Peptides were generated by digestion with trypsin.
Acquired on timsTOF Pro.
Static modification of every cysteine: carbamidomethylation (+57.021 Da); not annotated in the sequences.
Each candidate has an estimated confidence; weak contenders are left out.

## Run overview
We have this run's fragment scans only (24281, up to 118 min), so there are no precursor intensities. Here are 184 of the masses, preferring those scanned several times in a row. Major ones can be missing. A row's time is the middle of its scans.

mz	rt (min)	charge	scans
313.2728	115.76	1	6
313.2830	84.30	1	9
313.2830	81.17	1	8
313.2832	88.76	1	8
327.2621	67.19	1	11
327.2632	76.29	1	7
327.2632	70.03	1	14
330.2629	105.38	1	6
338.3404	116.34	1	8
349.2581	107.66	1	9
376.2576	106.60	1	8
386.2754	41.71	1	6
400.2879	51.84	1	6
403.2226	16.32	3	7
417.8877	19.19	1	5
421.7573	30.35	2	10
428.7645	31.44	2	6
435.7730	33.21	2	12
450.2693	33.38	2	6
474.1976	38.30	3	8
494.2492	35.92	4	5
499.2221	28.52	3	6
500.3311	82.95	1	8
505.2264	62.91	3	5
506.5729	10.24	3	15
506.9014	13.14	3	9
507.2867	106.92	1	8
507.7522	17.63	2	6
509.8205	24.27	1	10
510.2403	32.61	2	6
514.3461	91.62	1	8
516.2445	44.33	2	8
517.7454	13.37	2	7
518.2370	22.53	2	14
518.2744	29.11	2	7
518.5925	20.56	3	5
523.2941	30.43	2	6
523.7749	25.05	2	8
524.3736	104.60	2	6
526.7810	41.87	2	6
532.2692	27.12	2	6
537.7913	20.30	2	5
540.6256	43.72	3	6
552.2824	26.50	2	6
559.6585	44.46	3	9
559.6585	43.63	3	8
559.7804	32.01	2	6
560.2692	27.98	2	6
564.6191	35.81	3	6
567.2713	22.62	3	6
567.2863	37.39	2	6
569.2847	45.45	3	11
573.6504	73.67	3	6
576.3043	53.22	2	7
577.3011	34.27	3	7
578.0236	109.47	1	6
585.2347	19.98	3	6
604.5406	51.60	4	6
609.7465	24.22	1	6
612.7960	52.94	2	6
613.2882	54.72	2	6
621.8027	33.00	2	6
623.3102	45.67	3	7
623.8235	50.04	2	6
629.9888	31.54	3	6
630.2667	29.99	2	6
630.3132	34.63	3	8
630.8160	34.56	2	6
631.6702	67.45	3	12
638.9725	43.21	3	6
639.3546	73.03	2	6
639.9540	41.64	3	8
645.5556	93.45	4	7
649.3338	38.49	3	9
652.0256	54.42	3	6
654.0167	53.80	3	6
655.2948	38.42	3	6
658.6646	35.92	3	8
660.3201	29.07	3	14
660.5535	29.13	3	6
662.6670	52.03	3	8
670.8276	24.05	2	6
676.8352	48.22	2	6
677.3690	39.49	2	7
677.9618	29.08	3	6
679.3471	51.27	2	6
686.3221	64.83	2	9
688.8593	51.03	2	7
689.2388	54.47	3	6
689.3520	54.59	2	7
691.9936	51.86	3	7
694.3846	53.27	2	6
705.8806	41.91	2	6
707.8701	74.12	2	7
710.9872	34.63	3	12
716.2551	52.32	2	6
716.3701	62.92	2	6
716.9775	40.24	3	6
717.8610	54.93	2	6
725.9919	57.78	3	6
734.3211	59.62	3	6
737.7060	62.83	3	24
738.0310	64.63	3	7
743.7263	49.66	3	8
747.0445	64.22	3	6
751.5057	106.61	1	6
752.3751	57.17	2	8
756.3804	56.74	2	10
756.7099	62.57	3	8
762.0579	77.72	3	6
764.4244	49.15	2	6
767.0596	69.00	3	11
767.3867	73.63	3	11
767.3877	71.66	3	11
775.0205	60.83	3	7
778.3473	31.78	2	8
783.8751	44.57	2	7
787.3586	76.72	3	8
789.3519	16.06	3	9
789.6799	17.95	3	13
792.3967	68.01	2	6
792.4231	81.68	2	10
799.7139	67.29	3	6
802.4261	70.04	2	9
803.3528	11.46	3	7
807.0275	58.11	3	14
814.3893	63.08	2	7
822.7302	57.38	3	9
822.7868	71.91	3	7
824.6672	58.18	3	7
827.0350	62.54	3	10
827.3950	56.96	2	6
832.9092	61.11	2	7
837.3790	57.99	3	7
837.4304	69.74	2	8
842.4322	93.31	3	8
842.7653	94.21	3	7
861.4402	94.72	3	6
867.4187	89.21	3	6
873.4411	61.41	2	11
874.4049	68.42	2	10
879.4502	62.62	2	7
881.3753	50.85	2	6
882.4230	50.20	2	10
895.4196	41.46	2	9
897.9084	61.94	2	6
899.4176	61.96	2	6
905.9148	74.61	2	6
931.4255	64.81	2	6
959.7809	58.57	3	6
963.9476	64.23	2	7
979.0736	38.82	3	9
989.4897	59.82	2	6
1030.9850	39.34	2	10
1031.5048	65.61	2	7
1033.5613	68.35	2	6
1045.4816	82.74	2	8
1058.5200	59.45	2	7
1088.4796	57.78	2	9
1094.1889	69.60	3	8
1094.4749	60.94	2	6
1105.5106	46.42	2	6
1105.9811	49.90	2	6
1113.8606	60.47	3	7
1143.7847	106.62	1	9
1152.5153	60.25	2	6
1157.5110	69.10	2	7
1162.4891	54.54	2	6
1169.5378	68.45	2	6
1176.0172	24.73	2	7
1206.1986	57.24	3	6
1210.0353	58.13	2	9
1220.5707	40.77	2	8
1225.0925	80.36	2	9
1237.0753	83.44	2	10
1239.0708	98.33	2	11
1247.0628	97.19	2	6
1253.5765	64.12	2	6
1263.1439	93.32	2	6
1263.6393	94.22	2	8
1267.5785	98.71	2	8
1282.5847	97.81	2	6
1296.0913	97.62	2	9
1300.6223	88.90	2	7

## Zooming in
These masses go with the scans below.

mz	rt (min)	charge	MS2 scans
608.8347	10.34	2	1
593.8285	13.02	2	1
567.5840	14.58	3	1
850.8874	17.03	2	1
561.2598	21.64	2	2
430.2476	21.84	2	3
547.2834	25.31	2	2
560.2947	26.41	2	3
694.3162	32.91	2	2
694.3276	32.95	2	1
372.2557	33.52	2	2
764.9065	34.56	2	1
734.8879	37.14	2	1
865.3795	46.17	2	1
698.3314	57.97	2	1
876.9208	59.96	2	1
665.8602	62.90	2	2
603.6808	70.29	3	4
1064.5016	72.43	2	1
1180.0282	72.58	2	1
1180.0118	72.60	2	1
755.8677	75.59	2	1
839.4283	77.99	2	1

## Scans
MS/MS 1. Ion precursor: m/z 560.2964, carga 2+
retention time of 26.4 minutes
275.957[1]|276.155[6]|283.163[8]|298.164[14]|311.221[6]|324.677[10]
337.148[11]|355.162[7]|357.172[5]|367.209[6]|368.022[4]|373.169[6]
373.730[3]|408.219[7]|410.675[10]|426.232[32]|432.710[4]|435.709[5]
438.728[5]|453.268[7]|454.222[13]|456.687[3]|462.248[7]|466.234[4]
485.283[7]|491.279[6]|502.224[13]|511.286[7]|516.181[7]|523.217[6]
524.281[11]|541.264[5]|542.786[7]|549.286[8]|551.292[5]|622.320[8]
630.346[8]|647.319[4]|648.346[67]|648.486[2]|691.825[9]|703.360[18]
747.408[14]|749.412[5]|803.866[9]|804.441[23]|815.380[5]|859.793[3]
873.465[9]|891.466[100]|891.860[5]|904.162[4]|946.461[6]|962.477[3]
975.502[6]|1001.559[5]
Suggested sequence: EVSGVVSSVEK
How sure: high
Identified fragments:
275.957[1] "none"|276.155[6] "y2"|283.163[8] "none"|298.164[14] "none"|311.221[6] "none"|324.677[10] "y6++"
337.148[11] "none"|355.162[7] "b4-H2O"|357.172[5] "none"|367.209[6] "none"|368.022[4] "none"|373.169[6] "b4"
373.730[3] "none"|408.219[7] "none"|410.675[10] "none"|426.232[32] "none"|432.710[4] "none"|435.709[5] "none"
438.728[5] "none"|453.268[7] "none"|454.222[13] "b5-H2O"|456.687[3] "none"|462.248[7] "y4"|466.234[4] "none"
485.283[7] "none"|491.279[6] "none"|502.224[13] "none"|511.286[7] "none"|516.181[7] "none"|523.217[6] "none"
524.281[11] "none"|541.264[5] "none"|542.786[7] "none"|549.286[8] "y5"|551.292[5] "prec-H2O++"|622.320[8] "none"
630.346[8] "y6-H2O"|647.319[4] "none"|648.346[67] "y6"|648.486[2] "none"|691.825[9] "none"|703.360[18] "none"
747.408[14] "y7"|749.412[5] "none"|803.866[9] "none"|804.441[23] "y8"|815.380[5] "none"|859.793[3] "none"
873.465[9] "y9-H2O"|891.466[100] "y9"|891.860[5] "none"|904.162[4] "none"|946.461[6] "none"|962.477[3] "none"
975.502[6] "none"|1001.559[5] "none"

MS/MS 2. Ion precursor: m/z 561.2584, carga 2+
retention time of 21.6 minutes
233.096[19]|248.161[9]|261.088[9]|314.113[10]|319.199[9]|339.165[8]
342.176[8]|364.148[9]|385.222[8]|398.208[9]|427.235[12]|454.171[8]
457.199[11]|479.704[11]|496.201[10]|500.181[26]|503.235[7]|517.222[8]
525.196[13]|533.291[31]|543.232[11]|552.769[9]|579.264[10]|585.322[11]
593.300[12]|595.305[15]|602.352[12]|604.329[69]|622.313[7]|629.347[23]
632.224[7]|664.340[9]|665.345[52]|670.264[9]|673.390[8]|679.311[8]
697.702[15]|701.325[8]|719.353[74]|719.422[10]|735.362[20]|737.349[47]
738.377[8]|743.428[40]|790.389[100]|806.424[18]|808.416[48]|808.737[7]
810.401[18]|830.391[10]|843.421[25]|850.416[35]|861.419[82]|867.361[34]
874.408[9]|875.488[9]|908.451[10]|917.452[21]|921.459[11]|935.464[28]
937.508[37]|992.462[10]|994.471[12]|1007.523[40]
Suggested sequence: EMAADAVDATK
How sure: high
Identified fragments:
233.096[19] "a2"|248.161[9] "y2"|261.088[9] "b2"|314.113[10] "b3-H2O"|319.199[9] "y3"|339.165[8] "none"
342.176[8] "none"|364.148[9] "none"|385.222[8] "none"|398.208[9] "none"|427.235[12] "none"|454.171[8] "none"
457.199[11] "none"|479.704[11] "none"|496.201[10] "none"|500.181[26] "b5-H2O"|503.235[7] "none"|517.222[8] "none"
525.196[13] "none"|533.291[31] "y5"|543.232[11] "none"|552.769[9] "none"|579.264[10] "none"|585.322[11] "none"
593.300[12] "none"|595.305[15] "none"|602.352[12] "none"|604.329[69] "y6"|622.313[7] "none"|629.347[23] "none"
632.224[7] "none"|664.340[9] "none"|665.345[52] "none"|670.264[9] "none"|673.390[8] "none"|679.311[8] "none"
697.702[15] "none"|701.325[8] "none"|719.353[74] "y7"|719.422[10] "none"|735.362[20] "none"|737.349[47] "none"
738.377[8] "none"|743.428[40] "none"|790.389[100] "y8"|806.424[18] "none"|808.416[48] "none"|808.737[7] "none"
810.401[18] "none"|830.391[10] "none"|843.421[25] "y9-H2O"|850.416[35] "none"|861.419[82] "y9"|867.361[34] "none"
874.408[9] "none"|875.488[9] "none"|908.451[10] "none"|917.452[21] "none"|921.459[11] "none"|935.464[28] "none"
937.508[37] "none"|992.462[10] "y10"|994.471[12] "none"|1007.523[40] "none"

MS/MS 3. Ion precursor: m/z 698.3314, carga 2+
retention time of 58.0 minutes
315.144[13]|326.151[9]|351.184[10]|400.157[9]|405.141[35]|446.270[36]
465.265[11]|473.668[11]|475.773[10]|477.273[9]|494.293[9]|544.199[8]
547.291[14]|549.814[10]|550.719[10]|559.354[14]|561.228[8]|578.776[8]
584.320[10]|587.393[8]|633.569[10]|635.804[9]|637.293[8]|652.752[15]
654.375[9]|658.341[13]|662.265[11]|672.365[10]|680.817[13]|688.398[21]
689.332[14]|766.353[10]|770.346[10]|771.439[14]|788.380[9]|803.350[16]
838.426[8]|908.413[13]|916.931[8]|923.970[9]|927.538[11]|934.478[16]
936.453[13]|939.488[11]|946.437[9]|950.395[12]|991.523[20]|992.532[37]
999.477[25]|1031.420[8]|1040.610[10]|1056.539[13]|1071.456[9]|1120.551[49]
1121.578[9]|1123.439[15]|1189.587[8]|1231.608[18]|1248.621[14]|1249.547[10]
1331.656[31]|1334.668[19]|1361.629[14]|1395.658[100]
Suggested sequence: M[+15.9949]QEGVM[+15.9949]ELLWK
How sure: high
Identified fragments:
315.144[13] "none"|326.151[9] "none"|351.184[10] "none"|400.157[9] "none"|405.141[35] "b3"|446.270[36] "y3"
465.265[11] "none"|473.668[11] "none"|475.773[10] "none"|477.273[9] "none"|494.293[9] "none"|544.199[8] "b5-NH3"
547.291[14] "none"|549.814[10] "none"|550.719[10] "none"|559.354[14] "y4"|561.228[8] "b5"|578.776[8] "none"
584.320[10] "none"|587.393[8] "none"|633.569[10] "none"|635.804[9] "none"|637.293[8] "none"|652.752[15] "none"
654.375[9] "none"|658.341[13] "none"|662.265[11] "none"|672.365[10] "none"|680.817[13] "none"|688.398[21] "y5"
689.332[14] "prec-H2O++"|766.353[10] "none"|770.346[10] "none"|771.439[14] "y6-CH4SO"|788.380[9] "none"|803.350[16] "none"
838.426[8] "none"|908.413[13] "none"|916.931[8] "none"|923.970[9] "none"|927.538[11] "none"|934.478[16] "none"
936.453[13] "none"|939.488[11] "none"|946.437[9] "none"|950.395[12] "b8"|991.523[20] "y8"|992.532[37] "none"
999.477[25] "b9-CH4SO"|1031.420[8] "none"|1040.610[10] "none"|1056.539[13] "none"|1071.456[9] "none"|1120.551[49] "y9"
1121.578[9] "none"|1123.439[15] "none"|1189.587[8] "none"|1231.608[18] "y10-NH3"|1248.621[14] "y10"|1249.547[10] "b10"
1331.656[31] "none"|1334.668[19] "none"|1361.629[14] "none"|1395.658[100] "prec"

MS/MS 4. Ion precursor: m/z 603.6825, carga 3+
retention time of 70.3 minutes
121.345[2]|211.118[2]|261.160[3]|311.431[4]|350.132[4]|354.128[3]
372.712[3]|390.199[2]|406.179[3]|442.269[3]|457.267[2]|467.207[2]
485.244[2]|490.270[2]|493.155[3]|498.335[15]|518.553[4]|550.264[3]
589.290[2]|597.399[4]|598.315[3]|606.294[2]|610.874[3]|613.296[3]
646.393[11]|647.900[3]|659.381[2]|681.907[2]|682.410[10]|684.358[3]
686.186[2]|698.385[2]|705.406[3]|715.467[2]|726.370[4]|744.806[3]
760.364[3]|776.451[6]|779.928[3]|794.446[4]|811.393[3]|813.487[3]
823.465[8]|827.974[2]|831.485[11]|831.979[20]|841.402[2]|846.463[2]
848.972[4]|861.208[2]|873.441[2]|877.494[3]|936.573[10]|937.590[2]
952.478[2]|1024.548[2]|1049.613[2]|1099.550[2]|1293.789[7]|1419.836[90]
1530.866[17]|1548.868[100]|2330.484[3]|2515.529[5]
Suggested sequence: FLEGAARQPELVPLLR
How sure: high
Identified fragments:
121.345[2] "none"|211.118[2] "none"|261.160[3] "b2"|311.431[4] "none"|350.132[4] "none"|354.128[3] "none"
372.712[3] "none"|390.199[2] "b3"|406.179[3] "none"|442.269[3] "none"|457.267[2] "none"|467.207[2] "none"
485.244[2] "none"|490.270[2] "none"|493.155[3] "none"|498.335[15] "y4"|518.553[4] "none"|550.264[3] "none"
589.290[2] "b6"|597.399[4] "y5"|598.315[3] "b11-NH3++"|606.294[2] "none"|610.874[3] "y10++"|613.296[3] "none"
646.393[11] "y11++"|647.900[3] "none"|659.381[2] "none"|681.907[2] "y12++"|682.410[10] "none"|684.358[3] "none"
686.186[2] "none"|698.385[2] "none"|705.406[3] "none"|715.467[2] "none"|726.370[4] "none"|744.806[3] "none"
760.364[3] "none"|776.451[6] "none"|779.928[3] "none"|794.446[4] "none"|811.393[3] "none"|813.487[3] "none"
823.465[8] "none"|827.974[2] "none"|831.485[11] "y15++"|831.979[20] "none"|841.402[2] "none"|846.463[2] "none"
848.972[4] "none"|861.208[2] "none"|873.441[2] "b8"|877.494[3] "none"|936.573[10] "y8"|937.590[2] "none"
952.478[2] "b9-H2O"|1024.548[2] "none"|1049.613[2] "none"|1099.550[2] "b10"|1293.789[7] "none"|1419.836[90] "y13"
1530.866[17] "y14-H2O"|1548.868[100] "y14"|2330.484[3] "none"|2515.529[5] "none"

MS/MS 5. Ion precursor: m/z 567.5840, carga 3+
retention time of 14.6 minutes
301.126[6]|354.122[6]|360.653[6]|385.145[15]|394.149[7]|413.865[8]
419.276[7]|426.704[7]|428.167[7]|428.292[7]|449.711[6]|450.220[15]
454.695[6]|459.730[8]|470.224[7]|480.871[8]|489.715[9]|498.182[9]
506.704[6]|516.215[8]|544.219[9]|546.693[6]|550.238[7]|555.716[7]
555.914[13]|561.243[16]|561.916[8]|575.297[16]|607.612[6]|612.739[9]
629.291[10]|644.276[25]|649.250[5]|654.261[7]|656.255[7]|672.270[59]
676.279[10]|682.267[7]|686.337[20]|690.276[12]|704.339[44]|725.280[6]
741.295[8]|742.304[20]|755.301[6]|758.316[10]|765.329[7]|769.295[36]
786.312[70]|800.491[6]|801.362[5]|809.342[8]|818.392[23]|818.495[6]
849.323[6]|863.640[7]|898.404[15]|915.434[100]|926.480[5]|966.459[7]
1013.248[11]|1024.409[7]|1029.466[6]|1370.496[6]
Suggested sequence: YHDQQNPNEDELAK
How sure: high
Identified fragments:
301.126[6] "b2"|354.122[6] "none"|360.653[6] "none"|385.145[15] "b6-NH3++"|394.149[7] "none"|413.865[8] "none"
419.276[7] "none"|426.704[7] "none"|428.167[7] "none"|428.292[7] "none"|449.711[6] "y8-NH3++"|450.220[15] "none"
454.695[6] "none"|459.730[8] "none"|470.224[7] "none"|480.871[8] "none"|489.715[9] "none"|498.182[9] "none"
506.704[6] "none"|516.215[8] "a4"|544.219[9] "b4"|546.693[6] "none"|550.238[7] "none"|555.716[7] "none"
555.914[13] "none"|561.243[16] "none"|561.916[8] "prec-NH3+++"|575.297[16] "y5"|607.612[6] "none"|612.739[9] "b10-NH3++"
629.291[10] "none"|644.276[25] "a5"|649.250[5] "none"|654.261[7] "b5-H2O"|656.255[7] "none"|672.270[59] "b5"
676.279[10] "none"|682.267[7] "none"|686.337[20] "y6-H2O"|690.276[12] "none"|704.339[44] "y6"|725.280[6] "none"
741.295[8] "none"|742.304[20] "b12++"|755.301[6] "none"|758.316[10] "a6"|765.329[7] "none"|769.295[36] "b6-NH3"
786.312[70] "b6"|800.491[6] "none"|801.362[5] "y7-NH3"|809.342[8] "none"|818.392[23] "y7"|818.495[6] "none"
849.323[6] "none"|863.640[7] "none"|898.404[15] "y8-NH3"|915.434[100] "y8"|926.480[5] "none"|966.459[7] "none"
1013.248[11] "none"|1024.409[7] "none"|1029.466[6] "y9"|1370.496[6] "b11"

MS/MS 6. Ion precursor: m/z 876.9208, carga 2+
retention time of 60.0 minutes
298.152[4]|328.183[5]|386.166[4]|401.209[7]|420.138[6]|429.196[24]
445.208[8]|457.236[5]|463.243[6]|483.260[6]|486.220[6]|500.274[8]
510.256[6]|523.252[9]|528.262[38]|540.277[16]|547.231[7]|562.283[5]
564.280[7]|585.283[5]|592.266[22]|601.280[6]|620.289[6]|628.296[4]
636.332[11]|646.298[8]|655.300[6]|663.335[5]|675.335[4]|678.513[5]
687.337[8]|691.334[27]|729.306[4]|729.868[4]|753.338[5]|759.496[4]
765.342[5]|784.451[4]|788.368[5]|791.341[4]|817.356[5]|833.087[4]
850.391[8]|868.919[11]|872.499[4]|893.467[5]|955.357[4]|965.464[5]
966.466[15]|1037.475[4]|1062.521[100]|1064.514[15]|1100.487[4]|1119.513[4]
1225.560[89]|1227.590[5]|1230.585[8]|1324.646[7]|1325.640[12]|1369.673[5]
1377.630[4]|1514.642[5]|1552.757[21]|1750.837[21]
Suggested sequence: AEVEVYPNSQLFGDGK
How sure: fairly high
Identified fragments:
298.152[4] "none"|328.183[5] "int VEV"|386.166[4] "none"|401.209[7] "none"|420.138[6] "none"|429.196[24] "b4"
445.208[8] "none"|457.236[5] "none"|463.243[6] "none"|483.260[6] "none"|486.220[6] "none"|500.274[8] "none"
510.256[6] "b5-H2O"|523.252[9] "y5"|528.262[38] "b5"|540.277[16] "int PNSQL"|547.231[7] "none"|562.283[5] "none"
564.280[7] "none"|585.283[5] "none"|592.266[22] "none"|601.280[6] "none"|620.289[6] "none"|628.296[4] "none"
636.332[11] "y6"|646.298[8] "none"|655.300[6] "none"|663.335[5] "a6"|675.335[4] "none"|678.513[5] "none"
687.337[8] "none"|691.334[27] "b6"|729.306[4] "none"|729.868[4] "none"|753.338[5] "none"|759.496[4] "none"
765.342[5] "none"|784.451[4] "none"|788.368[5] "b7"|791.341[4] "none"|817.356[5] "none"|833.087[4] "none"
850.391[8] "none"|868.919[11] "none"|872.499[4] "none"|893.467[5] "none"|955.357[4] "none"|965.464[5] "y9"
966.466[15] "none"|1037.475[4] "none"|1062.521[100] "y10"|1064.514[15] "none"|1100.487[4] "b10-NH3"|1119.513[4] "none"
1225.560[89] "none"|1227.590[5] "none"|1230.585[8] "b11"|1324.646[7] "y12"|1325.640[12] "none"|1369.673[5] "none"
1377.630[4] "none"|1514.642[5] "none"|1552.757[21] "y14"|1750.837[21] "none"

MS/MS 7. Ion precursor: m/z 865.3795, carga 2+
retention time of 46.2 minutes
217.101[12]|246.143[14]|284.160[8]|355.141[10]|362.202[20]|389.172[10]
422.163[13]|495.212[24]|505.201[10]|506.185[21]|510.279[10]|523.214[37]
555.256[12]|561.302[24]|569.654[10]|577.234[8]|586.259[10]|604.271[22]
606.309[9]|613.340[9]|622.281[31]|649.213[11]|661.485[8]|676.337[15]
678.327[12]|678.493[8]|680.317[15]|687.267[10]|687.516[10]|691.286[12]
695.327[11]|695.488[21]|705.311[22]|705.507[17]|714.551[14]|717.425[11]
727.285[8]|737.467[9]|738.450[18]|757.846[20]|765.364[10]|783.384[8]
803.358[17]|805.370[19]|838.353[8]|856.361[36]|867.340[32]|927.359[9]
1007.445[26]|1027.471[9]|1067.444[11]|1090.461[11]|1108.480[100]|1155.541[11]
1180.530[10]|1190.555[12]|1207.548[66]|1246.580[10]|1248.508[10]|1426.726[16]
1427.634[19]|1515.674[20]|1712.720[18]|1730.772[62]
Suggested sequence: TNSGYVTDSEDTVWR
How sure: high
Identified fragments:
217.101[12] "none"|246.143[14] "none"|284.160[8] "none"|355.141[10] "none"|362.202[20] "none"|389.172[10] "none"
422.163[13] "int NSGY"|495.212[24] "y8-H2O++"|505.201[10] "b5-H2O"|506.185[21] "b5-NH3"|510.279[10] "none"|523.214[37] "b5"
555.256[12] "none"|561.302[24] "y4"|569.654[10] "none"|577.234[8] "none"|586.259[10] "none"|604.271[22] "b6-H2O"
606.309[9] "none"|613.340[9] "none"|622.281[31] "b6"|649.213[11] "none"|661.485[8] "none"|676.337[15] "y5"
678.327[12] "none"|678.493[8] "none"|680.317[15] "none"|687.267[10] "none"|687.516[10] "none"|691.286[12] "none"
695.327[11] "none"|695.488[21] "none"|705.311[22] "b7-H2O"|705.507[17] "none"|714.551[14] "none"|717.425[11] "none"
727.285[8] "none"|737.467[9] "none"|738.450[18] "none"|757.846[20] "y13++"|765.364[10] "none"|783.384[8] "none"
803.358[17] "none"|805.370[19] "y6"|838.353[8] "b8"|856.361[36] "prec-H2O++"|867.340[32] "none"|927.359[9] "none"
1007.445[26] "y8"|1027.471[9] "none"|1067.444[11] "none"|1090.461[11] "y9-H2O"|1108.480[100] "y9"|1155.541[11] "none"
1180.530[10] "none"|1190.555[12] "none"|1207.548[66] "y10"|1246.580[10] "none"|1248.508[10] "none"|1426.726[16] "none"
1427.634[19] "y12"|1515.674[20] "none"|1712.720[18] "none"|1730.772[62] "none"

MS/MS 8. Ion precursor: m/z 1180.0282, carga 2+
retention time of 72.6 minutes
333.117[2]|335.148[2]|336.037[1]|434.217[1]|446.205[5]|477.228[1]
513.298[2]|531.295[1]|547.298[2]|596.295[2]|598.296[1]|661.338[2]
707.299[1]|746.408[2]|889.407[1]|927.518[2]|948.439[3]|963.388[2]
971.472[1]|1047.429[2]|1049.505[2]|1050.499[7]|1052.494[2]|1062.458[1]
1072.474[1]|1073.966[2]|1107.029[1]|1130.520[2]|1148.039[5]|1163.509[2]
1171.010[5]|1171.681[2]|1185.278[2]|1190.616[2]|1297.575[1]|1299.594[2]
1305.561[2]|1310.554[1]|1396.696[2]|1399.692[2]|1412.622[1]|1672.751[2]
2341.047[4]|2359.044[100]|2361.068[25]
Suggested sequence: M[+15.9949]GAGIIECDVTFTSDQALVCR
How sure: fairly high
Identified fragments:
333.117[2] "b4"|335.148[2] "y2"|336.037[1] "none"|434.217[1] "y3"|446.205[5] "b5"|477.228[1] "none"
513.298[2] "none"|531.295[1] "none"|547.298[2] "y4"|596.295[2] "none"|598.296[1] "none"|661.338[2] "none"
707.299[1] "none"|746.408[2] "y6"|889.407[1] "none"|927.518[2] "none"|948.439[3] "y8"|963.388[2] "b9"
971.472[1] "none"|1047.429[2] "none"|1049.505[2] "y9"|1050.499[7] "none"|1052.494[2] "none"|1062.458[1] "b10"
1072.474[1] "none"|1073.966[2] "none"|1107.029[1] "none"|1130.520[2] "none"|1148.039[5] "prec-CH4SO++"|1163.509[2] "b11"
1171.010[5] "none"|1171.681[2] "none"|1185.278[2] "none"|1190.616[2] "none"|1297.575[1] "none"|1299.594[2] "none"
1305.561[2] "none"|1310.554[1] "b12"|1396.696[2] "y12"|1399.692[2] "none"|1412.622[1] "none"|1672.751[2] "none"
2341.047[4] "none"|2359.044[100] "none"|2361.068[25] "none"

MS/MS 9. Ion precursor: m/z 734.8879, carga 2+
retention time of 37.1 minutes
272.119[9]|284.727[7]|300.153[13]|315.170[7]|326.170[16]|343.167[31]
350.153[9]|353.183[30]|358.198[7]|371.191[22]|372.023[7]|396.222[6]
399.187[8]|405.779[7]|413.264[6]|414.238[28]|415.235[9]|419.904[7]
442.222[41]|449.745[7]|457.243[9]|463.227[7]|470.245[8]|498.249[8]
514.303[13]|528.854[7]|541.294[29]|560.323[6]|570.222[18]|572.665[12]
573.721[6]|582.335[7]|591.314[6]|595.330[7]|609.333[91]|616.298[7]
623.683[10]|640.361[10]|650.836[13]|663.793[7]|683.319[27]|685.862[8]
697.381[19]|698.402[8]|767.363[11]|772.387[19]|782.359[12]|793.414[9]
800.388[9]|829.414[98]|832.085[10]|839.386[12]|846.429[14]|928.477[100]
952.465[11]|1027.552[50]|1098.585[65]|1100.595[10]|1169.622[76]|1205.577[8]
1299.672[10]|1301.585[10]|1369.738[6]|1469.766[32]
Suggested sequence: VAEAAVVGYPHDLK
How sure: high
Identified fragments:
272.119[9] "none"|284.727[7] "none"|300.153[13] "b3"|315.170[7] "none"|326.170[16] "none"|343.167[31] "none"
350.153[9] "none"|353.183[30] "b4-H2O"|358.198[7] "y3-NH3"|371.191[22] "b4"|372.023[7] "none"|396.222[6] "none"
399.187[8] "none"|405.779[7] "none"|413.264[6] "none"|414.238[28] "none"|415.235[9] "none"|419.904[7] "none"
442.222[41] "b5"|449.745[7] "none"|457.243[9] "none"|463.227[7] "int PHDL"|470.245[8] "none"|498.249[8] "none"
514.303[13] "none"|528.854[7] "none"|541.294[29] "b6"|560.323[6] "none"|570.222[18] "none"|572.665[12] "none"
573.721[6] "none"|582.335[7] "none"|591.314[6] "y5-H2O"|595.330[7] "none"|609.333[91] "y5"|616.298[7] "none"
623.683[10] "none"|640.361[10] "b7"|650.836[13] "none"|663.793[7] "none"|683.319[27] "none"|685.862[8] "none"
697.381[19] "b8"|698.402[8] "none"|767.363[11] "none"|772.387[19] "y6"|782.359[12] "none"|793.414[9] "none"
800.388[9] "none"|829.414[98] "y7"|832.085[10] "none"|839.386[12] "none"|846.429[14] "none"|928.477[100] "y8"
952.465[11] "none"|1027.552[50] "y9"|1098.585[65] "y10"|1100.595[10] "none"|1169.622[76] "y11"|1205.577[8] "none"
1299.672[10] "none"|1301.585[10] "none"|1369.738[6] "none"|1469.766[32] "none"

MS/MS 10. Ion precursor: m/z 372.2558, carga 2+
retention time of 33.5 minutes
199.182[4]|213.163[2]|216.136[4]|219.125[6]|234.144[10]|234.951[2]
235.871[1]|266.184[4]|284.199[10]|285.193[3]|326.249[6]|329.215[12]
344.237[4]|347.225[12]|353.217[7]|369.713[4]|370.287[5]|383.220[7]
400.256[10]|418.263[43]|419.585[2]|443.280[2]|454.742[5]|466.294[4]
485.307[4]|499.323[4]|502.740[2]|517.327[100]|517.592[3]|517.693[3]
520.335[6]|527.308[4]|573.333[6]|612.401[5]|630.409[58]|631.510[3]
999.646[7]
Suggested sequence: LIVAISK
How sure: high
Identified fragments:
199.182[4] "a2"|213.163[2] "none"|216.136[4] "y2-H2O"|219.125[6] "none"|234.144[10] "y2"|234.951[2] "none"
235.871[1] "none"|266.184[4] "none"|284.199[10] "none"|285.193[3] "none"|326.249[6] "b3"|329.215[12] "y3-H2O"
344.237[4] "none"|347.225[12] "y3"|353.217[7] "none"|369.713[4] "none"|370.287[5] "none"|383.220[7] "none"
400.256[10] "y4-H2O"|418.263[43] "y4"|419.585[2] "none"|443.280[2] "none"|454.742[5] "none"|466.294[4] "none"
485.307[4] "none"|499.323[4] "y5-H2O"|502.740[2] "none"|517.327[100] "y5"|517.592[3] "none"|517.693[3] "none"
520.335[6] "none"|527.308[4] "none"|573.333[6] "none"|612.401[5] "y6-H2O"|630.409[58] "y6"|631.510[3] "none"
999.646[7] "none"

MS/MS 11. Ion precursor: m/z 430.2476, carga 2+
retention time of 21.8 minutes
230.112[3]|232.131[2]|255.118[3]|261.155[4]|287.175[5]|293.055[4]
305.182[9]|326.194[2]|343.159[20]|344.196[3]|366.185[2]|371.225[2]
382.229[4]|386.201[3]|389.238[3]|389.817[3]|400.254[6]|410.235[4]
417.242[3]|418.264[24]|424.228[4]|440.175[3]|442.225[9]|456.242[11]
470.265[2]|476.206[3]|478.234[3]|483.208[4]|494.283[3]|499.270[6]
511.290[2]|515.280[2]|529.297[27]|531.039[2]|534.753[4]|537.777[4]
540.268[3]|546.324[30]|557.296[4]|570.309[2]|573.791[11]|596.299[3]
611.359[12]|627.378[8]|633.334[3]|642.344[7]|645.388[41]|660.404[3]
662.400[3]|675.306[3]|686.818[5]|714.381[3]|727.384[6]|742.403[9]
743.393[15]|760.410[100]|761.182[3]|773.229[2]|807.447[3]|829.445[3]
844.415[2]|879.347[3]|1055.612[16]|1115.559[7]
Suggested sequence: VDVQITGK
How sure: high
Identified fragments:
230.112[3] "none"|232.131[2] "none"|255.118[3] "none"|261.155[4] "none"|287.175[5] "y3-H2O"|293.055[4] "none"
305.182[9] "y3"|326.194[2] "none"|343.159[20] "int DVQ"|344.196[3] "none"|366.185[2] "none"|371.225[2] "none"
382.229[4] "none"|386.201[3] "none"|389.238[3] "none"|389.817[3] "none"|400.254[6] "y4-H2O"|410.235[4] "none"
417.242[3] "none"|418.264[24] "y4"|424.228[4] "none"|440.175[3] "none"|442.225[9] "b4"|456.242[11] "int DVQI"
470.265[2] "none"|476.206[3] "none"|478.234[3] "none"|483.208[4] "none"|494.283[3] "none"|499.270[6] "none"
511.290[2] "none"|515.280[2] "none"|529.297[27] "y5-NH3"|531.039[2] "none"|534.753[4] "none"|537.777[4] "none"
540.268[3] "none"|546.324[30] "y5"|557.296[4] "none"|570.309[2] "none"|573.791[11] "none"|596.299[3] "none"
611.359[12] "none"|627.378[8] "y6-H2O"|633.334[3] "none"|642.344[7] "none"|645.388[41] "y6"|660.404[3] "none"
662.400[3] "none"|675.306[3] "none"|686.818[5] "none"|714.381[3] "none"|727.384[6] "none"|742.403[9] "y7-H2O"
743.393[15] "y7-NH3"|760.410[100] "y7"|761.182[3] "none"|773.229[2] "none"|807.447[3] "none"|829.445[3] "none"
844.415[2] "none"|879.347[3] "none"|1055.612[16] "none"|1115.559[7] "none"

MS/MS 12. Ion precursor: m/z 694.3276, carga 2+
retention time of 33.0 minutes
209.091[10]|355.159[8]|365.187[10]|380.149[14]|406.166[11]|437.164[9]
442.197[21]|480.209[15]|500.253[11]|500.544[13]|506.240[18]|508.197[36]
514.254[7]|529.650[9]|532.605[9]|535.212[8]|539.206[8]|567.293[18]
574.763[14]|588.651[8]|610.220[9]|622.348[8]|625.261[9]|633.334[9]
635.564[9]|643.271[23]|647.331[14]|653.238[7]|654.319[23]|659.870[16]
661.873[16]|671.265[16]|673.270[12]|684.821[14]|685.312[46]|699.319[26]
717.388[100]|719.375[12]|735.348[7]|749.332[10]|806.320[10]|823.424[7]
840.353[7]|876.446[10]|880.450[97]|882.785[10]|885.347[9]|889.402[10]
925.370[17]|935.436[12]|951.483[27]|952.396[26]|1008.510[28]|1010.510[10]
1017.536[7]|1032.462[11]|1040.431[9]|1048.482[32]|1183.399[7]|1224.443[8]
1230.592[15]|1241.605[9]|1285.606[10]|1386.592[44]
Suggested sequence: YDTGAYPISSGTR
How sure: fairly high
Identified fragments:
209.091[10] "none"|355.159[8] "none"|365.187[10] "none"|380.149[14] "b3"|406.166[11] "none"|437.164[9] "b4"
442.197[21] "none"|480.209[15] "a5"|500.253[11] "none"|500.544[13] "none"|506.240[18] "none"|508.197[36] "b5"
514.254[7] "none"|529.650[9] "none"|532.605[9] "none"|535.212[8] "none"|539.206[8] "none"|567.293[18] "none"
574.763[14] "none"|588.651[8] "none"|610.220[9] "none"|622.348[8] "none"|625.261[9] "none"|633.334[9] "none"
635.564[9] "none"|643.271[23] "a6"|647.331[14] "none"|653.238[7] "none"|654.319[23] "none"|659.870[16] "none"
661.873[16] "none"|671.265[16] "b6"|673.270[12] "none"|684.821[14] "none"|685.312[46] "prec-H2O++"|699.319[26] "none"
717.388[100] "y7"|719.375[12] "none"|735.348[7] "none"|749.332[10] "none"|806.320[10] "none"|823.424[7] "none"
840.353[7] "none"|876.446[10] "none"|880.450[97] "y8"|882.785[10] "none"|885.347[9] "none"|889.402[10] "none"
925.370[17] "none"|935.436[12] "none"|951.483[27] "y9"|952.396[26] "none"|1008.510[28] "y10"|1010.510[10] "none"
1017.536[7] "none"|1032.462[11] "none"|1040.431[9] "none"|1048.482[32] "none"|1183.399[7] "none"|1224.443[8] "none"
1230.592[15] "none"|1241.605[9] "none"|1285.606[10] "none"|1386.592[44] "none"

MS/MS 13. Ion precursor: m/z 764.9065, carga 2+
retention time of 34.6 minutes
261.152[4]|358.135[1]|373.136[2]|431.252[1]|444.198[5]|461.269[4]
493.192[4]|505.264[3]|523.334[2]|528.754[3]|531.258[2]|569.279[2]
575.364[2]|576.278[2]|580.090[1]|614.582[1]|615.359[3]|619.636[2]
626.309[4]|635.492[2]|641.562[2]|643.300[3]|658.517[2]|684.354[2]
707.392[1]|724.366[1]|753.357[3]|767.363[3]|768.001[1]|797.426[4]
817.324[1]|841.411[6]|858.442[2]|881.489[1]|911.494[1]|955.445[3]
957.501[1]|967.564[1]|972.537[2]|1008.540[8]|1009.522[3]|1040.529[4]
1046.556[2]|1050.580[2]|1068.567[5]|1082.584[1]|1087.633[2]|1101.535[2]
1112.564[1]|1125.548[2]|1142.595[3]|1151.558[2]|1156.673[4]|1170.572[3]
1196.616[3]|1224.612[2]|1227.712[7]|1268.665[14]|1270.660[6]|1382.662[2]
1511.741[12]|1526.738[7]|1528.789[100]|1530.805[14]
Suggested sequence: DADAALGRANITVNK
How sure: high
Identified fragments:
261.152[4] "y2"|358.135[1] "none"|373.136[2] "b4"|431.252[1] "none"|444.198[5] "none"|461.269[4] "y4"
493.192[4] "none"|505.264[3] "none"|523.334[2] "none"|528.754[3] "none"|531.258[2] "none"|569.279[2] "none"
575.364[2] "none"|576.278[2] "none"|580.090[1] "none"|614.582[1] "none"|615.359[3] "none"|619.636[2] "none"
626.309[4] "b13-NH3++"|635.492[2] "none"|641.562[2] "none"|643.300[3] "none"|658.517[2] "none"|684.354[2] "none"
707.392[1] "y14++"|724.366[1] "none"|753.357[3] "b8-NH3"|767.363[3] "none"|768.001[1] "none"|797.426[4] "none"
817.324[1] "none"|841.411[6] "b9"|858.442[2] "none"|881.489[1] "none"|911.494[1] "none"|955.445[3] "b10"
957.501[1] "none"|967.564[1] "none"|972.537[2] "y9"|1008.540[8] "none"|1009.522[3] "none"|1040.529[4] "none"
1046.556[2] "none"|1050.580[2] "none"|1068.567[5] "none"|1082.584[1] "none"|1087.633[2] "none"|1101.535[2] "none"
1112.564[1] "none"|1125.548[2] "none"|1142.595[3] "none"|1151.558[2] "b12-H2O"|1156.673[4] "y11"|1170.572[3] "none"
1196.616[3] "none"|1224.612[2] "none"|1227.712[7] "y12"|1268.665[14] "b13"|1270.660[6] "none"|1382.662[2] "none"
1511.741[12] "none"|1526.738[7] "none"|1528.789[100] "prec"|1530.805[14] "none"

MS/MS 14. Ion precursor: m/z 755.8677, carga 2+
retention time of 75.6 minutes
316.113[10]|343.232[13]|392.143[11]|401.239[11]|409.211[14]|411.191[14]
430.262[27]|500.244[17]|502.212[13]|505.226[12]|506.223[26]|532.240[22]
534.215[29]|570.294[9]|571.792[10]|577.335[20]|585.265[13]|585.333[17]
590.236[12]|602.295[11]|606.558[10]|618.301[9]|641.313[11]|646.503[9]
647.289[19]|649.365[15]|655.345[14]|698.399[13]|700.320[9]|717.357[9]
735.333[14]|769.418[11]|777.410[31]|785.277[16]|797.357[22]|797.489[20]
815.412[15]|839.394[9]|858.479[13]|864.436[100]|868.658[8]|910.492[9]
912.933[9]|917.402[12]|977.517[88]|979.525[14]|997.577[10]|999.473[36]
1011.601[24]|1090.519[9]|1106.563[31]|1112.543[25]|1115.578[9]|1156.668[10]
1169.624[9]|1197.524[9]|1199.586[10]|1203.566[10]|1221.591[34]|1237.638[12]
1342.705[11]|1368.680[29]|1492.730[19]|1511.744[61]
Suggested sequence: AAFDELSEAFSPVK
How sure: high
Identified fragments:
316.113[10] "none"|343.232[13] "y3"|392.143[11] "int FDE"|401.239[11] "none"|409.211[14] "none"|411.191[14] "none"
430.262[27] "y4"|500.244[17] "none"|502.212[13] "none"|505.226[12] "int FDEL"|506.223[26] "a5"|532.240[22] "none"
534.215[29] "b5"|570.294[9] "none"|571.792[10] "none"|577.335[20] "y5"|585.265[13] "none"|585.333[17] "none"
590.236[12] "none"|602.295[11] "y11-H2O++"|606.558[10] "none"|618.301[9] "none"|641.313[11] "none"|646.503[9] "none"
647.289[19] "b6"|649.365[15] "none"|655.345[14] "none"|698.399[13] "none"|700.320[9] "none"|717.357[9] "none"
735.333[14] "none"|769.418[11] "none"|777.410[31] "y7"|785.277[16] "none"|797.357[22] "none"|797.489[20] "none"
815.412[15] "none"|839.394[9] "none"|858.479[13] "none"|864.436[100] "y8"|868.658[8] "none"|910.492[9] "none"
912.933[9] "none"|917.402[12] "none"|977.517[88] "y9"|979.525[14] "none"|997.577[10] "none"|999.473[36] "none"
1011.601[24] "none"|1090.519[9] "none"|1106.563[31] "y10"|1112.543[25] "none"|1115.578[9] "none"|1156.668[10] "none"
1169.624[9] "none"|1197.524[9] "none"|1199.586[10] "none"|1203.566[10] "y11-H2O"|1221.591[34] "y11"|1237.638[12] "none"
1342.705[11] "none"|1368.680[29] "none"|1492.730[19] "none"|1511.744[61] "none"

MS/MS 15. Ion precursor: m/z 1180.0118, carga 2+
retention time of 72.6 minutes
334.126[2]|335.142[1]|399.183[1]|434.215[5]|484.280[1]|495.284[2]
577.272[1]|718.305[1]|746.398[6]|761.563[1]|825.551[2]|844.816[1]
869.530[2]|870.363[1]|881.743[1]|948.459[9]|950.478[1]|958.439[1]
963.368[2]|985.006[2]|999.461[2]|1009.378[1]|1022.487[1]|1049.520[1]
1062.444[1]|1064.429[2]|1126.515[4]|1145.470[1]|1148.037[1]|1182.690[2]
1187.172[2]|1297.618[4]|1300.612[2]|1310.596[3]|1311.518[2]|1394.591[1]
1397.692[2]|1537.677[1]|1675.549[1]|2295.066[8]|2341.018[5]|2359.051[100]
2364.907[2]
Same precursor as scan 8 and at about the same time. Recurring here: scan 8's b10, y3, y6, y8 and y9.
Suggested sequence: M[+15.9949]GAGIIECDVTFTSDQALVCR
How sure: fairly high
Identified fragments:
334.126[2] "none"|335.142[1] "none"|399.183[1] "none"|434.215[5] "y3"|484.280[1] "none"|495.284[2] "none"
577.272[1] "none"|718.305[1] "none"|746.398[6] "y6"|761.563[1] "none"|825.551[2] "none"|844.816[1] "none"
869.530[2] "none"|870.363[1] "none"|881.743[1] "none"|948.459[9] "y8"|950.478[1] "none"|958.439[1] "none"
963.368[2] "none"|985.006[2] "none"|999.461[2] "none"|1009.378[1] "none"|1022.487[1] "none"|1049.520[1] "y9"
1062.444[1] "b10"|1064.429[2] "none"|1126.515[4] "none"|1145.470[1] "none"|1148.037[1] "prec-CH4SO++"|1182.690[2] "none"
1187.172[2] "none"|1297.618[4] "y11"|1300.612[2] "none"|1310.596[3] "b12"|1311.518[2] "none"|1394.591[1] "none"
1397.692[2] "none"|1537.677[1] "none"|1675.549[1] "none"|2295.066[8] "none"|2341.018[5] "none"|2359.051[100] "none"
2364.907[2] "none"

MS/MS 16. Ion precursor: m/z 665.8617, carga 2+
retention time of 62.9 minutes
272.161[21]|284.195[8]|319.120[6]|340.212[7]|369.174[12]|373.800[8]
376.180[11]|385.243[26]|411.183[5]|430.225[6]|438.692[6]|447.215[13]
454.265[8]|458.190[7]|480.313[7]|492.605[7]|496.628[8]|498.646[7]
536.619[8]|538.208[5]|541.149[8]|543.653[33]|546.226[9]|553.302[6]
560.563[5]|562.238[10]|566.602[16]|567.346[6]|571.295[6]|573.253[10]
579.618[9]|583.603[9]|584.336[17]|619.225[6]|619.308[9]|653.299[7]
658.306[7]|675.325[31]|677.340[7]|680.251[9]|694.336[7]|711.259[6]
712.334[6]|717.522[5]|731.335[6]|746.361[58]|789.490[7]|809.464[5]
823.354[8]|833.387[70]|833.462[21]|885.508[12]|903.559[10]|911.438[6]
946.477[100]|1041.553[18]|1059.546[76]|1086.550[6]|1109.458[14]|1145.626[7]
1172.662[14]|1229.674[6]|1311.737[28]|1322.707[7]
Suggested sequence: TGLILSALDADNK
How sure: high
Identified fragments:
272.161[21] "b3"|284.195[8] "int GLI"|319.120[6] "none"|340.212[7] "none"|369.174[12] "none"|373.800[8] "none"
376.180[11] "y3"|385.243[26] "b4"|411.183[5] "none"|430.225[6] "none"|438.692[6] "none"|447.215[13] "y4"
454.265[8] "none"|458.190[7] "none"|480.313[7] "b5-H2O"|492.605[7] "none"|496.628[8] "none"|498.646[7] "none"
536.619[8] "none"|538.208[5] "none"|541.149[8] "none"|543.653[33] "none"|546.226[9] "none"|553.302[6] "none"
560.563[5] "none"|562.238[10] "y5"|566.602[16] "none"|567.346[6] "b6-H2O"|571.295[6] "none"|573.253[10] "none"
579.618[9] "none"|583.603[9] "none"|584.336[17] "none"|619.225[6] "none"|619.308[9] "none"|653.299[7] "none"
658.306[7] "y6-NH3"|675.325[31] "y6"|677.340[7] "none"|680.251[9] "none"|694.336[7] "none"|711.259[6] "none"
712.334[6] "none"|717.522[5] "none"|731.335[6] "none"|746.361[58] "y7"|789.490[7] "none"|809.464[5] "none"
823.354[8] "none"|833.387[70] "y8"|833.462[21] "none"|885.508[12] "none"|903.559[10] "none"|911.438[6] "none"
946.477[100] "y9"|1041.553[18] "y10-H2O"|1059.546[76] "y10"|1086.550[6] "none"|1109.458[14] "none"|1145.626[7] "none"
1172.662[14] "y11"|1229.674[6] "y12"|1311.737[28] "none"|1322.707[7] "none"

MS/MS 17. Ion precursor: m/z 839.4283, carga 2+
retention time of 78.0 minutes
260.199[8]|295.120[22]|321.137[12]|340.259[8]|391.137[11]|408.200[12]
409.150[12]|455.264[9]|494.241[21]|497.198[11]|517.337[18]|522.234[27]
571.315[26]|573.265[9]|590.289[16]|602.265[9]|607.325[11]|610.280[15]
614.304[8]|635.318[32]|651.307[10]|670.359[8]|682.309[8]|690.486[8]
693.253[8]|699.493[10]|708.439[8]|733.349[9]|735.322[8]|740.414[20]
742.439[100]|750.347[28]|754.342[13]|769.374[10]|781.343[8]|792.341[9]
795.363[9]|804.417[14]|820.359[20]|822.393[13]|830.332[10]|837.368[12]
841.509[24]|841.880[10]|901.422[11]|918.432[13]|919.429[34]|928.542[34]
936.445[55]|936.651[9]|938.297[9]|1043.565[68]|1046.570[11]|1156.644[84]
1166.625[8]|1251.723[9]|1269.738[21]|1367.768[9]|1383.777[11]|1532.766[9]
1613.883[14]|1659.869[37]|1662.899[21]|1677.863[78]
Suggested sequence: M[+15.9949]FNLLDSVPQSAVIK
How sure: fairly high
Identified fragments:
260.199[8] "y2"|295.120[22] "none"|321.137[12] "none"|340.259[8] "none"|391.137[11] "b3-H2O"|408.200[12] "none"
409.150[12] "b3"|455.264[9] "none"|494.241[21] "a4"|497.198[11] "none"|517.337[18] "y5"|522.234[27] "b4"
571.315[26] "none"|573.265[9] "none"|590.289[16] "none"|602.265[9] "none"|607.325[11] "a5"|610.280[15] "none"
614.304[8] "none"|635.318[32] "b5"|651.307[10] "none"|670.359[8] "none"|682.309[8] "none"|690.486[8] "none"
693.253[8] "none"|699.493[10] "none"|708.439[8] "none"|733.349[9] "none"|735.322[8] "none"|740.414[20] "none"
742.439[100] "y7"|750.347[28] "b6"|754.342[13] "none"|769.374[10] "none"|781.343[8] "none"|792.341[9] "none"
795.363[9] "none"|804.417[14] "none"|820.359[20] "b7-NH3"|822.393[13] "none"|830.332[10] "none"|837.368[12] "b7"
841.509[24] "y8"|841.880[10] "none"|901.422[11] "none"|918.432[13] "b8-H2O"|919.429[34] "b8-NH3"|928.542[34] "y9"
936.445[55] "b8"|936.651[9] "none"|938.297[9] "none"|1043.565[68] "y10"|1046.570[11] "none"|1156.644[84] "y11"
1166.625[8] "none"|1251.723[9] "y12-H2O"|1269.738[21] "y12"|1367.768[9] "none"|1383.777[11] "y13"|1532.766[9] "none"
1613.883[14] "none"|1659.869[37] "none"|1662.899[21] "none"|1677.863[78] "none"

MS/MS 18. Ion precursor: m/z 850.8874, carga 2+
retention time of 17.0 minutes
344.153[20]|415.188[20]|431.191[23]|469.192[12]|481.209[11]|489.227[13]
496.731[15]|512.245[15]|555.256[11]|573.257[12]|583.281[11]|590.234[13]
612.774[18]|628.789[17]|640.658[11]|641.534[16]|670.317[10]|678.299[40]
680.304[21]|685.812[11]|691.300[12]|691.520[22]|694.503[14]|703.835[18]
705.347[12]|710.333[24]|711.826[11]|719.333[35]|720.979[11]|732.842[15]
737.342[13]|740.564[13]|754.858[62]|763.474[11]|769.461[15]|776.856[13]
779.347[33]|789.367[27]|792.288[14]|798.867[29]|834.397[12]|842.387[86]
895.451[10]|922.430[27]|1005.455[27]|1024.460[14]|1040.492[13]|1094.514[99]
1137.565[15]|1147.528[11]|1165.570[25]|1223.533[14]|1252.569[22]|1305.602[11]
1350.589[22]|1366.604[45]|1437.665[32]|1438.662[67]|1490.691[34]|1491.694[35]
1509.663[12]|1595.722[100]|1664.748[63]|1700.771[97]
Suggested sequence: SRAYSASQATAASNAASS
How sure: high
Identified fragments:
344.153[20] "int AASN"|415.188[20] "none"|431.191[23] "y5-H2O"|469.192[12] "none"|481.209[11] "none"|489.227[13] "none"
496.731[15] "none"|512.245[15] "b10++"|555.256[11] "none"|573.257[12] "none"|583.281[11] "b12++"|590.234[13] "y7-NH3"
612.774[18] "none"|628.789[17] "none"|640.658[11] "none"|641.534[16] "none"|670.317[10] "none"|678.299[40] "y8"
680.304[21] "none"|685.812[11] "none"|691.300[12] "none"|691.520[22] "none"|694.503[14] "none"|703.835[18] "none"
705.347[12] "none"|710.333[24] "b15-H2O++"|711.826[11] "none"|719.333[35] "b15++"|720.979[11] "none"|732.842[15] "none"
737.342[13] "none"|740.564[13] "none"|754.858[62] "b16++"|763.474[11] "none"|769.461[15] "none"|776.856[13] "none"
779.347[33] "y9"|789.367[27] "b17-H2O++"|792.288[14] "none"|798.867[29] "y17-NH3++"|834.397[12] "none"|842.387[86] "prec-NH3++"
895.451[10] "none"|922.430[27] "b9"|1005.455[27] "b10-H2O"|1024.460[14] "none"|1040.492[13] "none"|1094.514[99] "b11"
1137.565[15] "none"|1147.528[11] "b12-H2O"|1165.570[25] "b12"|1223.533[14] "y14"|1252.569[22] "b13"|1305.602[11] "none"
1350.589[22] "none"|1366.604[45] "b14"|1437.665[32] "b15"|1438.662[67] "none"|1490.691[34] "b16-H2O"|1491.694[35] "b16-NH3"
1509.663[12] "none"|1595.722[100] "b17"|1664.748[63] "none"|1700.771[97] "prec"

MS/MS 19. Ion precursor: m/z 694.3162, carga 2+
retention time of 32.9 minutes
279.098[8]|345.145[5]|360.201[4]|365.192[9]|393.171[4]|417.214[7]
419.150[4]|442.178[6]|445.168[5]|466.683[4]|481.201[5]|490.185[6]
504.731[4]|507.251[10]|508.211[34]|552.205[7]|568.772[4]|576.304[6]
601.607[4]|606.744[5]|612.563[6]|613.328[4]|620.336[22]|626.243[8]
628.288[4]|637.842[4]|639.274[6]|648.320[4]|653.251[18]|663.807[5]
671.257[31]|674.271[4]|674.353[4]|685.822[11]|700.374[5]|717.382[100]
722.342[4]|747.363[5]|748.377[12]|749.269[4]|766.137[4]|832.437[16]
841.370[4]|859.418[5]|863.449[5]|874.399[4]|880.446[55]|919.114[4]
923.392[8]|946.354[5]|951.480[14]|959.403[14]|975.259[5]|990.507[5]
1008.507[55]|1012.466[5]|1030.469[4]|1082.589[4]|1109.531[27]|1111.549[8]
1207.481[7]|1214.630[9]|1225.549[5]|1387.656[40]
The same precursor as scan 12 and at about the same time. Recurring here: scan 12's b6, y7, y8, y9 and y10.
Suggested sequence: YDTGAYPISSGTR
How sure: fairly high
Identified fragments:
279.098[8] "b2"|345.145[5] "none"|360.201[4] "none"|365.192[9] "none"|393.171[4] "none"|417.214[7] "none"
419.150[4] "b4-H2O"|442.178[6] "none"|445.168[5] "none"|466.683[4] "none"|481.201[5] "none"|490.185[6] "b5-H2O"
504.731[4] "none"|507.251[10] "y5"|508.211[34] "b5"|552.205[7] "none"|568.772[4] "none"|576.304[6] "none"
601.607[4] "none"|606.744[5] "none"|612.563[6] "none"|613.328[4] "none"|620.336[22] "y6"|626.243[8] "none"
628.288[4] "none"|637.842[4] "none"|639.274[6] "none"|648.320[4] "none"|653.251[18] "b6-H2O"|663.807[5] "none"
671.257[31] "b6"|674.271[4] "none"|674.353[4] "none"|685.822[11] "prec-NH3++"|700.374[5] "y7-NH3"|717.382[100] "y7"
722.342[4] "none"|747.363[5] "none"|748.377[12] "none"|749.269[4] "none"|766.137[4] "none"|832.437[16] "none"
841.370[4] "none"|859.418[5] "none"|863.449[5] "none"|874.399[4] "none"|880.446[55] "y8"|919.114[4] "none"
923.392[8] "none"|946.354[5] "none"|951.480[14] "y9"|959.403[14] "none"|975.259[5] "none"|990.507[5] "y10-H2O"
1008.507[55] "y10"|1012.466[5] "none"|1030.469[4] "none"|1082.589[4] "none"|1109.531[27] "none"|1111.549[8] "none"
1207.481[7] "none"|1214.630[9] "none"|1225.549[5] "none"|1387.656[40] "none"

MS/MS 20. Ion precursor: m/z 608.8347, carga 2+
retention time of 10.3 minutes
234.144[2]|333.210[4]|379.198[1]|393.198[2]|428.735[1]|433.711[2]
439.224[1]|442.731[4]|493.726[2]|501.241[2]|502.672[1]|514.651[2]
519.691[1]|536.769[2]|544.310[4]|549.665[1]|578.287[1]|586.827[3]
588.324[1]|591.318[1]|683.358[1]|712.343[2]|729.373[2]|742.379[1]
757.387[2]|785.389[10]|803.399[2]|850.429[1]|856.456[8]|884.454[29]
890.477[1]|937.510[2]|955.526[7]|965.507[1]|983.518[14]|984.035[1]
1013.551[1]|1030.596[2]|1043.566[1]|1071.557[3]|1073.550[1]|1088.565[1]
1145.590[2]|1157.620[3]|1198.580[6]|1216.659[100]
Suggested sequence: EGGRTVGAGVVSK
How sure: high
Identified fragments:
234.144[2] "y2"|333.210[4] "y3"|379.198[1] "none"|393.198[2] "b9++"|428.735[1] "none"|433.711[2] "none"
439.224[1] "none"|442.731[4] "b10++"|493.726[2] "none"|501.241[2] "b5"|502.672[1] "none"|514.651[2] "none"
519.691[1] "none"|536.769[2] "none"|544.310[4] "y12++"|549.665[1] "none"|578.287[1] "none"|586.827[3] "none"
588.324[1] "none"|591.318[1] "none"|683.358[1] "none"|712.343[2] "none"|729.373[2] "none"|742.379[1] "none"
757.387[2] "a9"|785.389[10] "b9"|803.399[2] "none"|850.429[1] "none"|856.456[8] "a10"|884.454[29] "b10"
890.477[1] "none"|937.510[2] "none"|955.526[7] "a11"|965.507[1] "b11-H2O"|983.518[14] "b11"|984.035[1] "none"
1013.551[1] "none"|1030.596[2] "y11"|1043.566[1] "none"|1071.557[3] "none"|1073.550[1] "none"|1088.565[1] "none"
1145.590[2] "none"|1157.620[3] "none"|1198.580[6] "none"|1216.659[100] "prec"

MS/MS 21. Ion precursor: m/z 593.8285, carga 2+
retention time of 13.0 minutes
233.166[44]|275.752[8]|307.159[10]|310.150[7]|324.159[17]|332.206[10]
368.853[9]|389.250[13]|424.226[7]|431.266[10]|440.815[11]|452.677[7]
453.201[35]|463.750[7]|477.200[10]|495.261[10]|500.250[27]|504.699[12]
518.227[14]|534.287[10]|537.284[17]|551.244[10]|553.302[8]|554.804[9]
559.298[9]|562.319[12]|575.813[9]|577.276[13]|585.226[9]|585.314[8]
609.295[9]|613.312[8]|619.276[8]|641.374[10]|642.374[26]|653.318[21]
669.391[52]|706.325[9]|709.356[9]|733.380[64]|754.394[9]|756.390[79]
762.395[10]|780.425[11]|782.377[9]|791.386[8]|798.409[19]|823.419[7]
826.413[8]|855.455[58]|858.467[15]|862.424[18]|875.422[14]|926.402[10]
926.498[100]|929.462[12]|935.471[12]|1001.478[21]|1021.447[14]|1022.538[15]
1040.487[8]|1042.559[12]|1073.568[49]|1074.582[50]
Suggested sequence: IFAVDAHTGKK
How sure: high
Identified fragments:
233.166[44] "a2"|275.752[8] "none"|307.159[10] "none"|310.150[7] "int AHT"|324.159[17] "none"|332.206[10] "none"
368.853[9] "none"|389.250[13] "none"|424.226[7] "int HTGK"|431.266[10] "b4"|440.815[11] "none"|452.677[7] "none"
453.201[35] "none"|463.750[7] "y9++"|477.200[10] "none"|495.261[10] "none"|500.250[27] "none"|504.699[12] "none"
518.227[14] "none"|534.287[10] "none"|537.284[17] "y10++"|551.244[10] "none"|553.302[8] "y5-NH3"|554.804[9] "none"
559.298[9] "none"|562.319[12] "none"|575.813[9] "none"|577.276[13] "none"|585.226[9] "none"|585.314[8] "prec-NH3++"
609.295[9] "none"|613.312[8] "none"|619.276[8] "none"|641.374[10] "y6"|642.374[26] "none"|653.318[21] "none"
669.391[52] "none"|706.325[9] "none"|709.356[9] "none"|733.380[64] "none"|754.394[9] "b7"|756.390[79] "y7"
762.395[10] "none"|780.425[11] "none"|782.377[9] "none"|791.386[8] "none"|798.409[19] "none"|823.419[7] "none"
826.413[8] "none"|855.455[58] "y8"|858.467[15] "none"|862.424[18] "none"|875.422[14] "none"|926.402[10] "none"
926.498[100] "y9"|929.462[12] "none"|935.471[12] "none"|1001.478[21] "none"|1021.447[14] "none"|1022.538[15] "b10-H2O"
1040.487[8] "none"|1042.559[12] "none"|1073.568[49] "y10"|1074.582[50] "none"

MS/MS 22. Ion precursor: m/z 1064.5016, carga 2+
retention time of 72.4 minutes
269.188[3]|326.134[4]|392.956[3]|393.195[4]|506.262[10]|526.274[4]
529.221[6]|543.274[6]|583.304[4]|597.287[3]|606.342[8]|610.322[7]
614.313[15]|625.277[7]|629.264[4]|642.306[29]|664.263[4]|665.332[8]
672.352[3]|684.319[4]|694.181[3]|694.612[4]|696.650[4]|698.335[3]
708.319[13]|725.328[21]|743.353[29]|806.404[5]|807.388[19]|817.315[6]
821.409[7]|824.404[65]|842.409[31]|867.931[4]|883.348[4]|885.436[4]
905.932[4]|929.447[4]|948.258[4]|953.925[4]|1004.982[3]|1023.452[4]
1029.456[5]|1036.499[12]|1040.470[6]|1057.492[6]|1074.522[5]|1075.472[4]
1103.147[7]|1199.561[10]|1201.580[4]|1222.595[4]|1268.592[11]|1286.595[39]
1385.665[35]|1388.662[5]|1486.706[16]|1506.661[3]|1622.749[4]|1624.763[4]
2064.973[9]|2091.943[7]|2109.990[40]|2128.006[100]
Suggested sequence: DLADNLTVSYNTSEVIM[+15.9949]AR
How sure: high
Identified fragments:
269.188[3] "none"|326.134[4] "none"|392.956[3] "none"|393.195[4] "y3"|506.262[10] "y4"|526.274[4] "none"
529.221[6] "b5"|543.274[6] "none"|583.304[4] "none"|597.287[3] "none"|606.342[8] "none"|610.322[7] "none"
614.313[15] "a6"|625.277[7] "b6-NH3"|629.264[4] "none"|642.306[29] "b6"|664.263[4] "none"|665.332[8] "none"
672.352[3] "none"|684.319[4] "y12-H2O++"|694.181[3] "none"|694.612[4] "none"|696.650[4] "none"|698.335[3] "none"
708.319[13] "none"|725.328[21] "b7-H2O"|743.353[29] "b7"|806.404[5] "none"|807.388[19] "none"|817.315[6] "none"
821.409[7] "y7"|824.404[65] "b8-H2O"|842.409[31] "b8"|867.931[4] "none"|883.348[4] "none"|885.436[4] "none"
905.932[4] "y16-H2O++"|929.447[4] "b9"|948.258[4] "none"|953.925[4] "none"|1004.982[3] "none"|1023.452[4] "none"
1029.456[5] "none"|1036.499[12] "y9"|1040.470[6] "none"|1057.492[6] "none"|1074.522[5] "none"|1075.472[4] "b10-NH3"
1103.147[7] "none"|1199.561[10] "y10"|1201.580[4] "none"|1222.595[4] "y11-CH4SO"|1268.592[11] "y11-H2O"|1286.595[39] "y11"
1385.665[35] "y12"|1388.662[5] "none"|1486.706[16] "y13"|1506.661[3] "b14-NH3"|1622.749[4] "b15"|1624.763[4] "none"
2064.973[9] "none"|2091.943[7] "none"|2109.990[40] "none"|2128.006[100] "prec"

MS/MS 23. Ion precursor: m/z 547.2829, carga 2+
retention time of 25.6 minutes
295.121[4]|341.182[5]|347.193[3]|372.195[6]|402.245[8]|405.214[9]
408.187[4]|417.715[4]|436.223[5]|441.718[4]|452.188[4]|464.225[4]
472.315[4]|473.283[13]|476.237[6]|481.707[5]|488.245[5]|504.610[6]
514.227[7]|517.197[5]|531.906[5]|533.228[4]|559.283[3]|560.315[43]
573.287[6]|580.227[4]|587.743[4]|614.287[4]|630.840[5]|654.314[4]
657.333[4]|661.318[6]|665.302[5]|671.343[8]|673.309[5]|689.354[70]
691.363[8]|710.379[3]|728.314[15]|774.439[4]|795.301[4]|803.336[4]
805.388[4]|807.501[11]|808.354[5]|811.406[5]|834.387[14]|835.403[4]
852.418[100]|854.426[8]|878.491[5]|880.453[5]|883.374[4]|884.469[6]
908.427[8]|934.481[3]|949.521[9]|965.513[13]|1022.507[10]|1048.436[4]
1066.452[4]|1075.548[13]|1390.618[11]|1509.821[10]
Suggested sequence: QLYTGEVQR
How sure: fairly high
Identified fragments:
295.121[4] "none"|341.182[5] "none"|347.193[3] "none"|372.195[6] "none"|402.245[8] "y3"|405.214[9] "b3"
408.187[4] "none"|417.715[4] "y7-H2O++"|436.223[5] "none"|441.718[4] "none"|452.188[4] "none"|464.225[4] "none"
472.315[4] "none"|473.283[13] "none"|476.237[6] "none"|481.707[5] "none"|488.245[5] "b4-H2O"|504.610[6] "none"
514.227[7] "none"|517.197[5] "none"|531.906[5] "none"|533.228[4] "none"|559.283[3] "none"|560.315[43] "none"
573.287[6] "none"|580.227[4] "none"|587.743[4] "none"|614.287[4] "none"|630.840[5] "none"|654.314[4] "none"
657.333[4] "none"|661.318[6] "none"|665.302[5] "none"|671.343[8] "y6-H2O"|673.309[5] "none"|689.354[70] "y6"
691.363[8] "none"|710.379[3] "none"|728.314[15] "none"|774.439[4] "none"|795.301[4] "none"|803.336[4] "none"
805.388[4] "none"|807.501[11] "none"|808.354[5] "none"|811.406[5] "none"|834.387[14] "none"|835.403[4] "y7-NH3"
852.418[100] "y7"|854.426[8] "none"|878.491[5] "none"|880.453[5] "none"|883.374[4] "none"|884.469[6] "none"
908.427[8] "none"|934.481[3] "none"|949.521[9] "none"|965.513[13] "y8"|1022.507[10] "none"|1048.436[4] "none"
1066.452[4] "none"|1075.548[13] "none"|1390.618[11] "none"|1509.821[10] "none"

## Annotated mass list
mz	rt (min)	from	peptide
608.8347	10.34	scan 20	EGGRTVGAGVVSK
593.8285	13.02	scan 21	IFAVDAHTGKK
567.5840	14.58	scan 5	YHDQQNPNEDELAK
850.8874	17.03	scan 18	SRAYSASQATAASNAASS
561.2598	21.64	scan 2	EMAADAVDATK
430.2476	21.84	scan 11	VDVQITGK
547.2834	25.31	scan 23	QLYTGEVQR
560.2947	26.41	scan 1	EVSGVVSSVEK
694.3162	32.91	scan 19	YDTGAYPISSGTR
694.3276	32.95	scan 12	YDTGAYPISSGTR
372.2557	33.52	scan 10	LIVAISK
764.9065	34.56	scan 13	DADAALGRANITVNK
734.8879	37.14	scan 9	VAEAAVVGYPHDLK
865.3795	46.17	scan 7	TNSGYVTDSEDTVWR
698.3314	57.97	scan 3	M[+15.9949]QEGVM[+15.9949]ELLWK
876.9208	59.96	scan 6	AEVEVYPNSQLFGDGK
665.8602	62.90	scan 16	TGLILSALDADNK
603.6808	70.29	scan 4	FLEGAARQPELVPLLR
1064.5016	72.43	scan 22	DLADNLTVSYNTSEVIM[+15.9949]AR
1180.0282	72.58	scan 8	M[+15.9949]GAGIIECDVTFTSDQALVCR
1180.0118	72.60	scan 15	M[+15.9949]GAGIIECDVTFTSDQALVCR
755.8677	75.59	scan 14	AAFDELSEAFSPVK
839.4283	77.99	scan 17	M[+15.9949]FNLLDSVPQSAVIK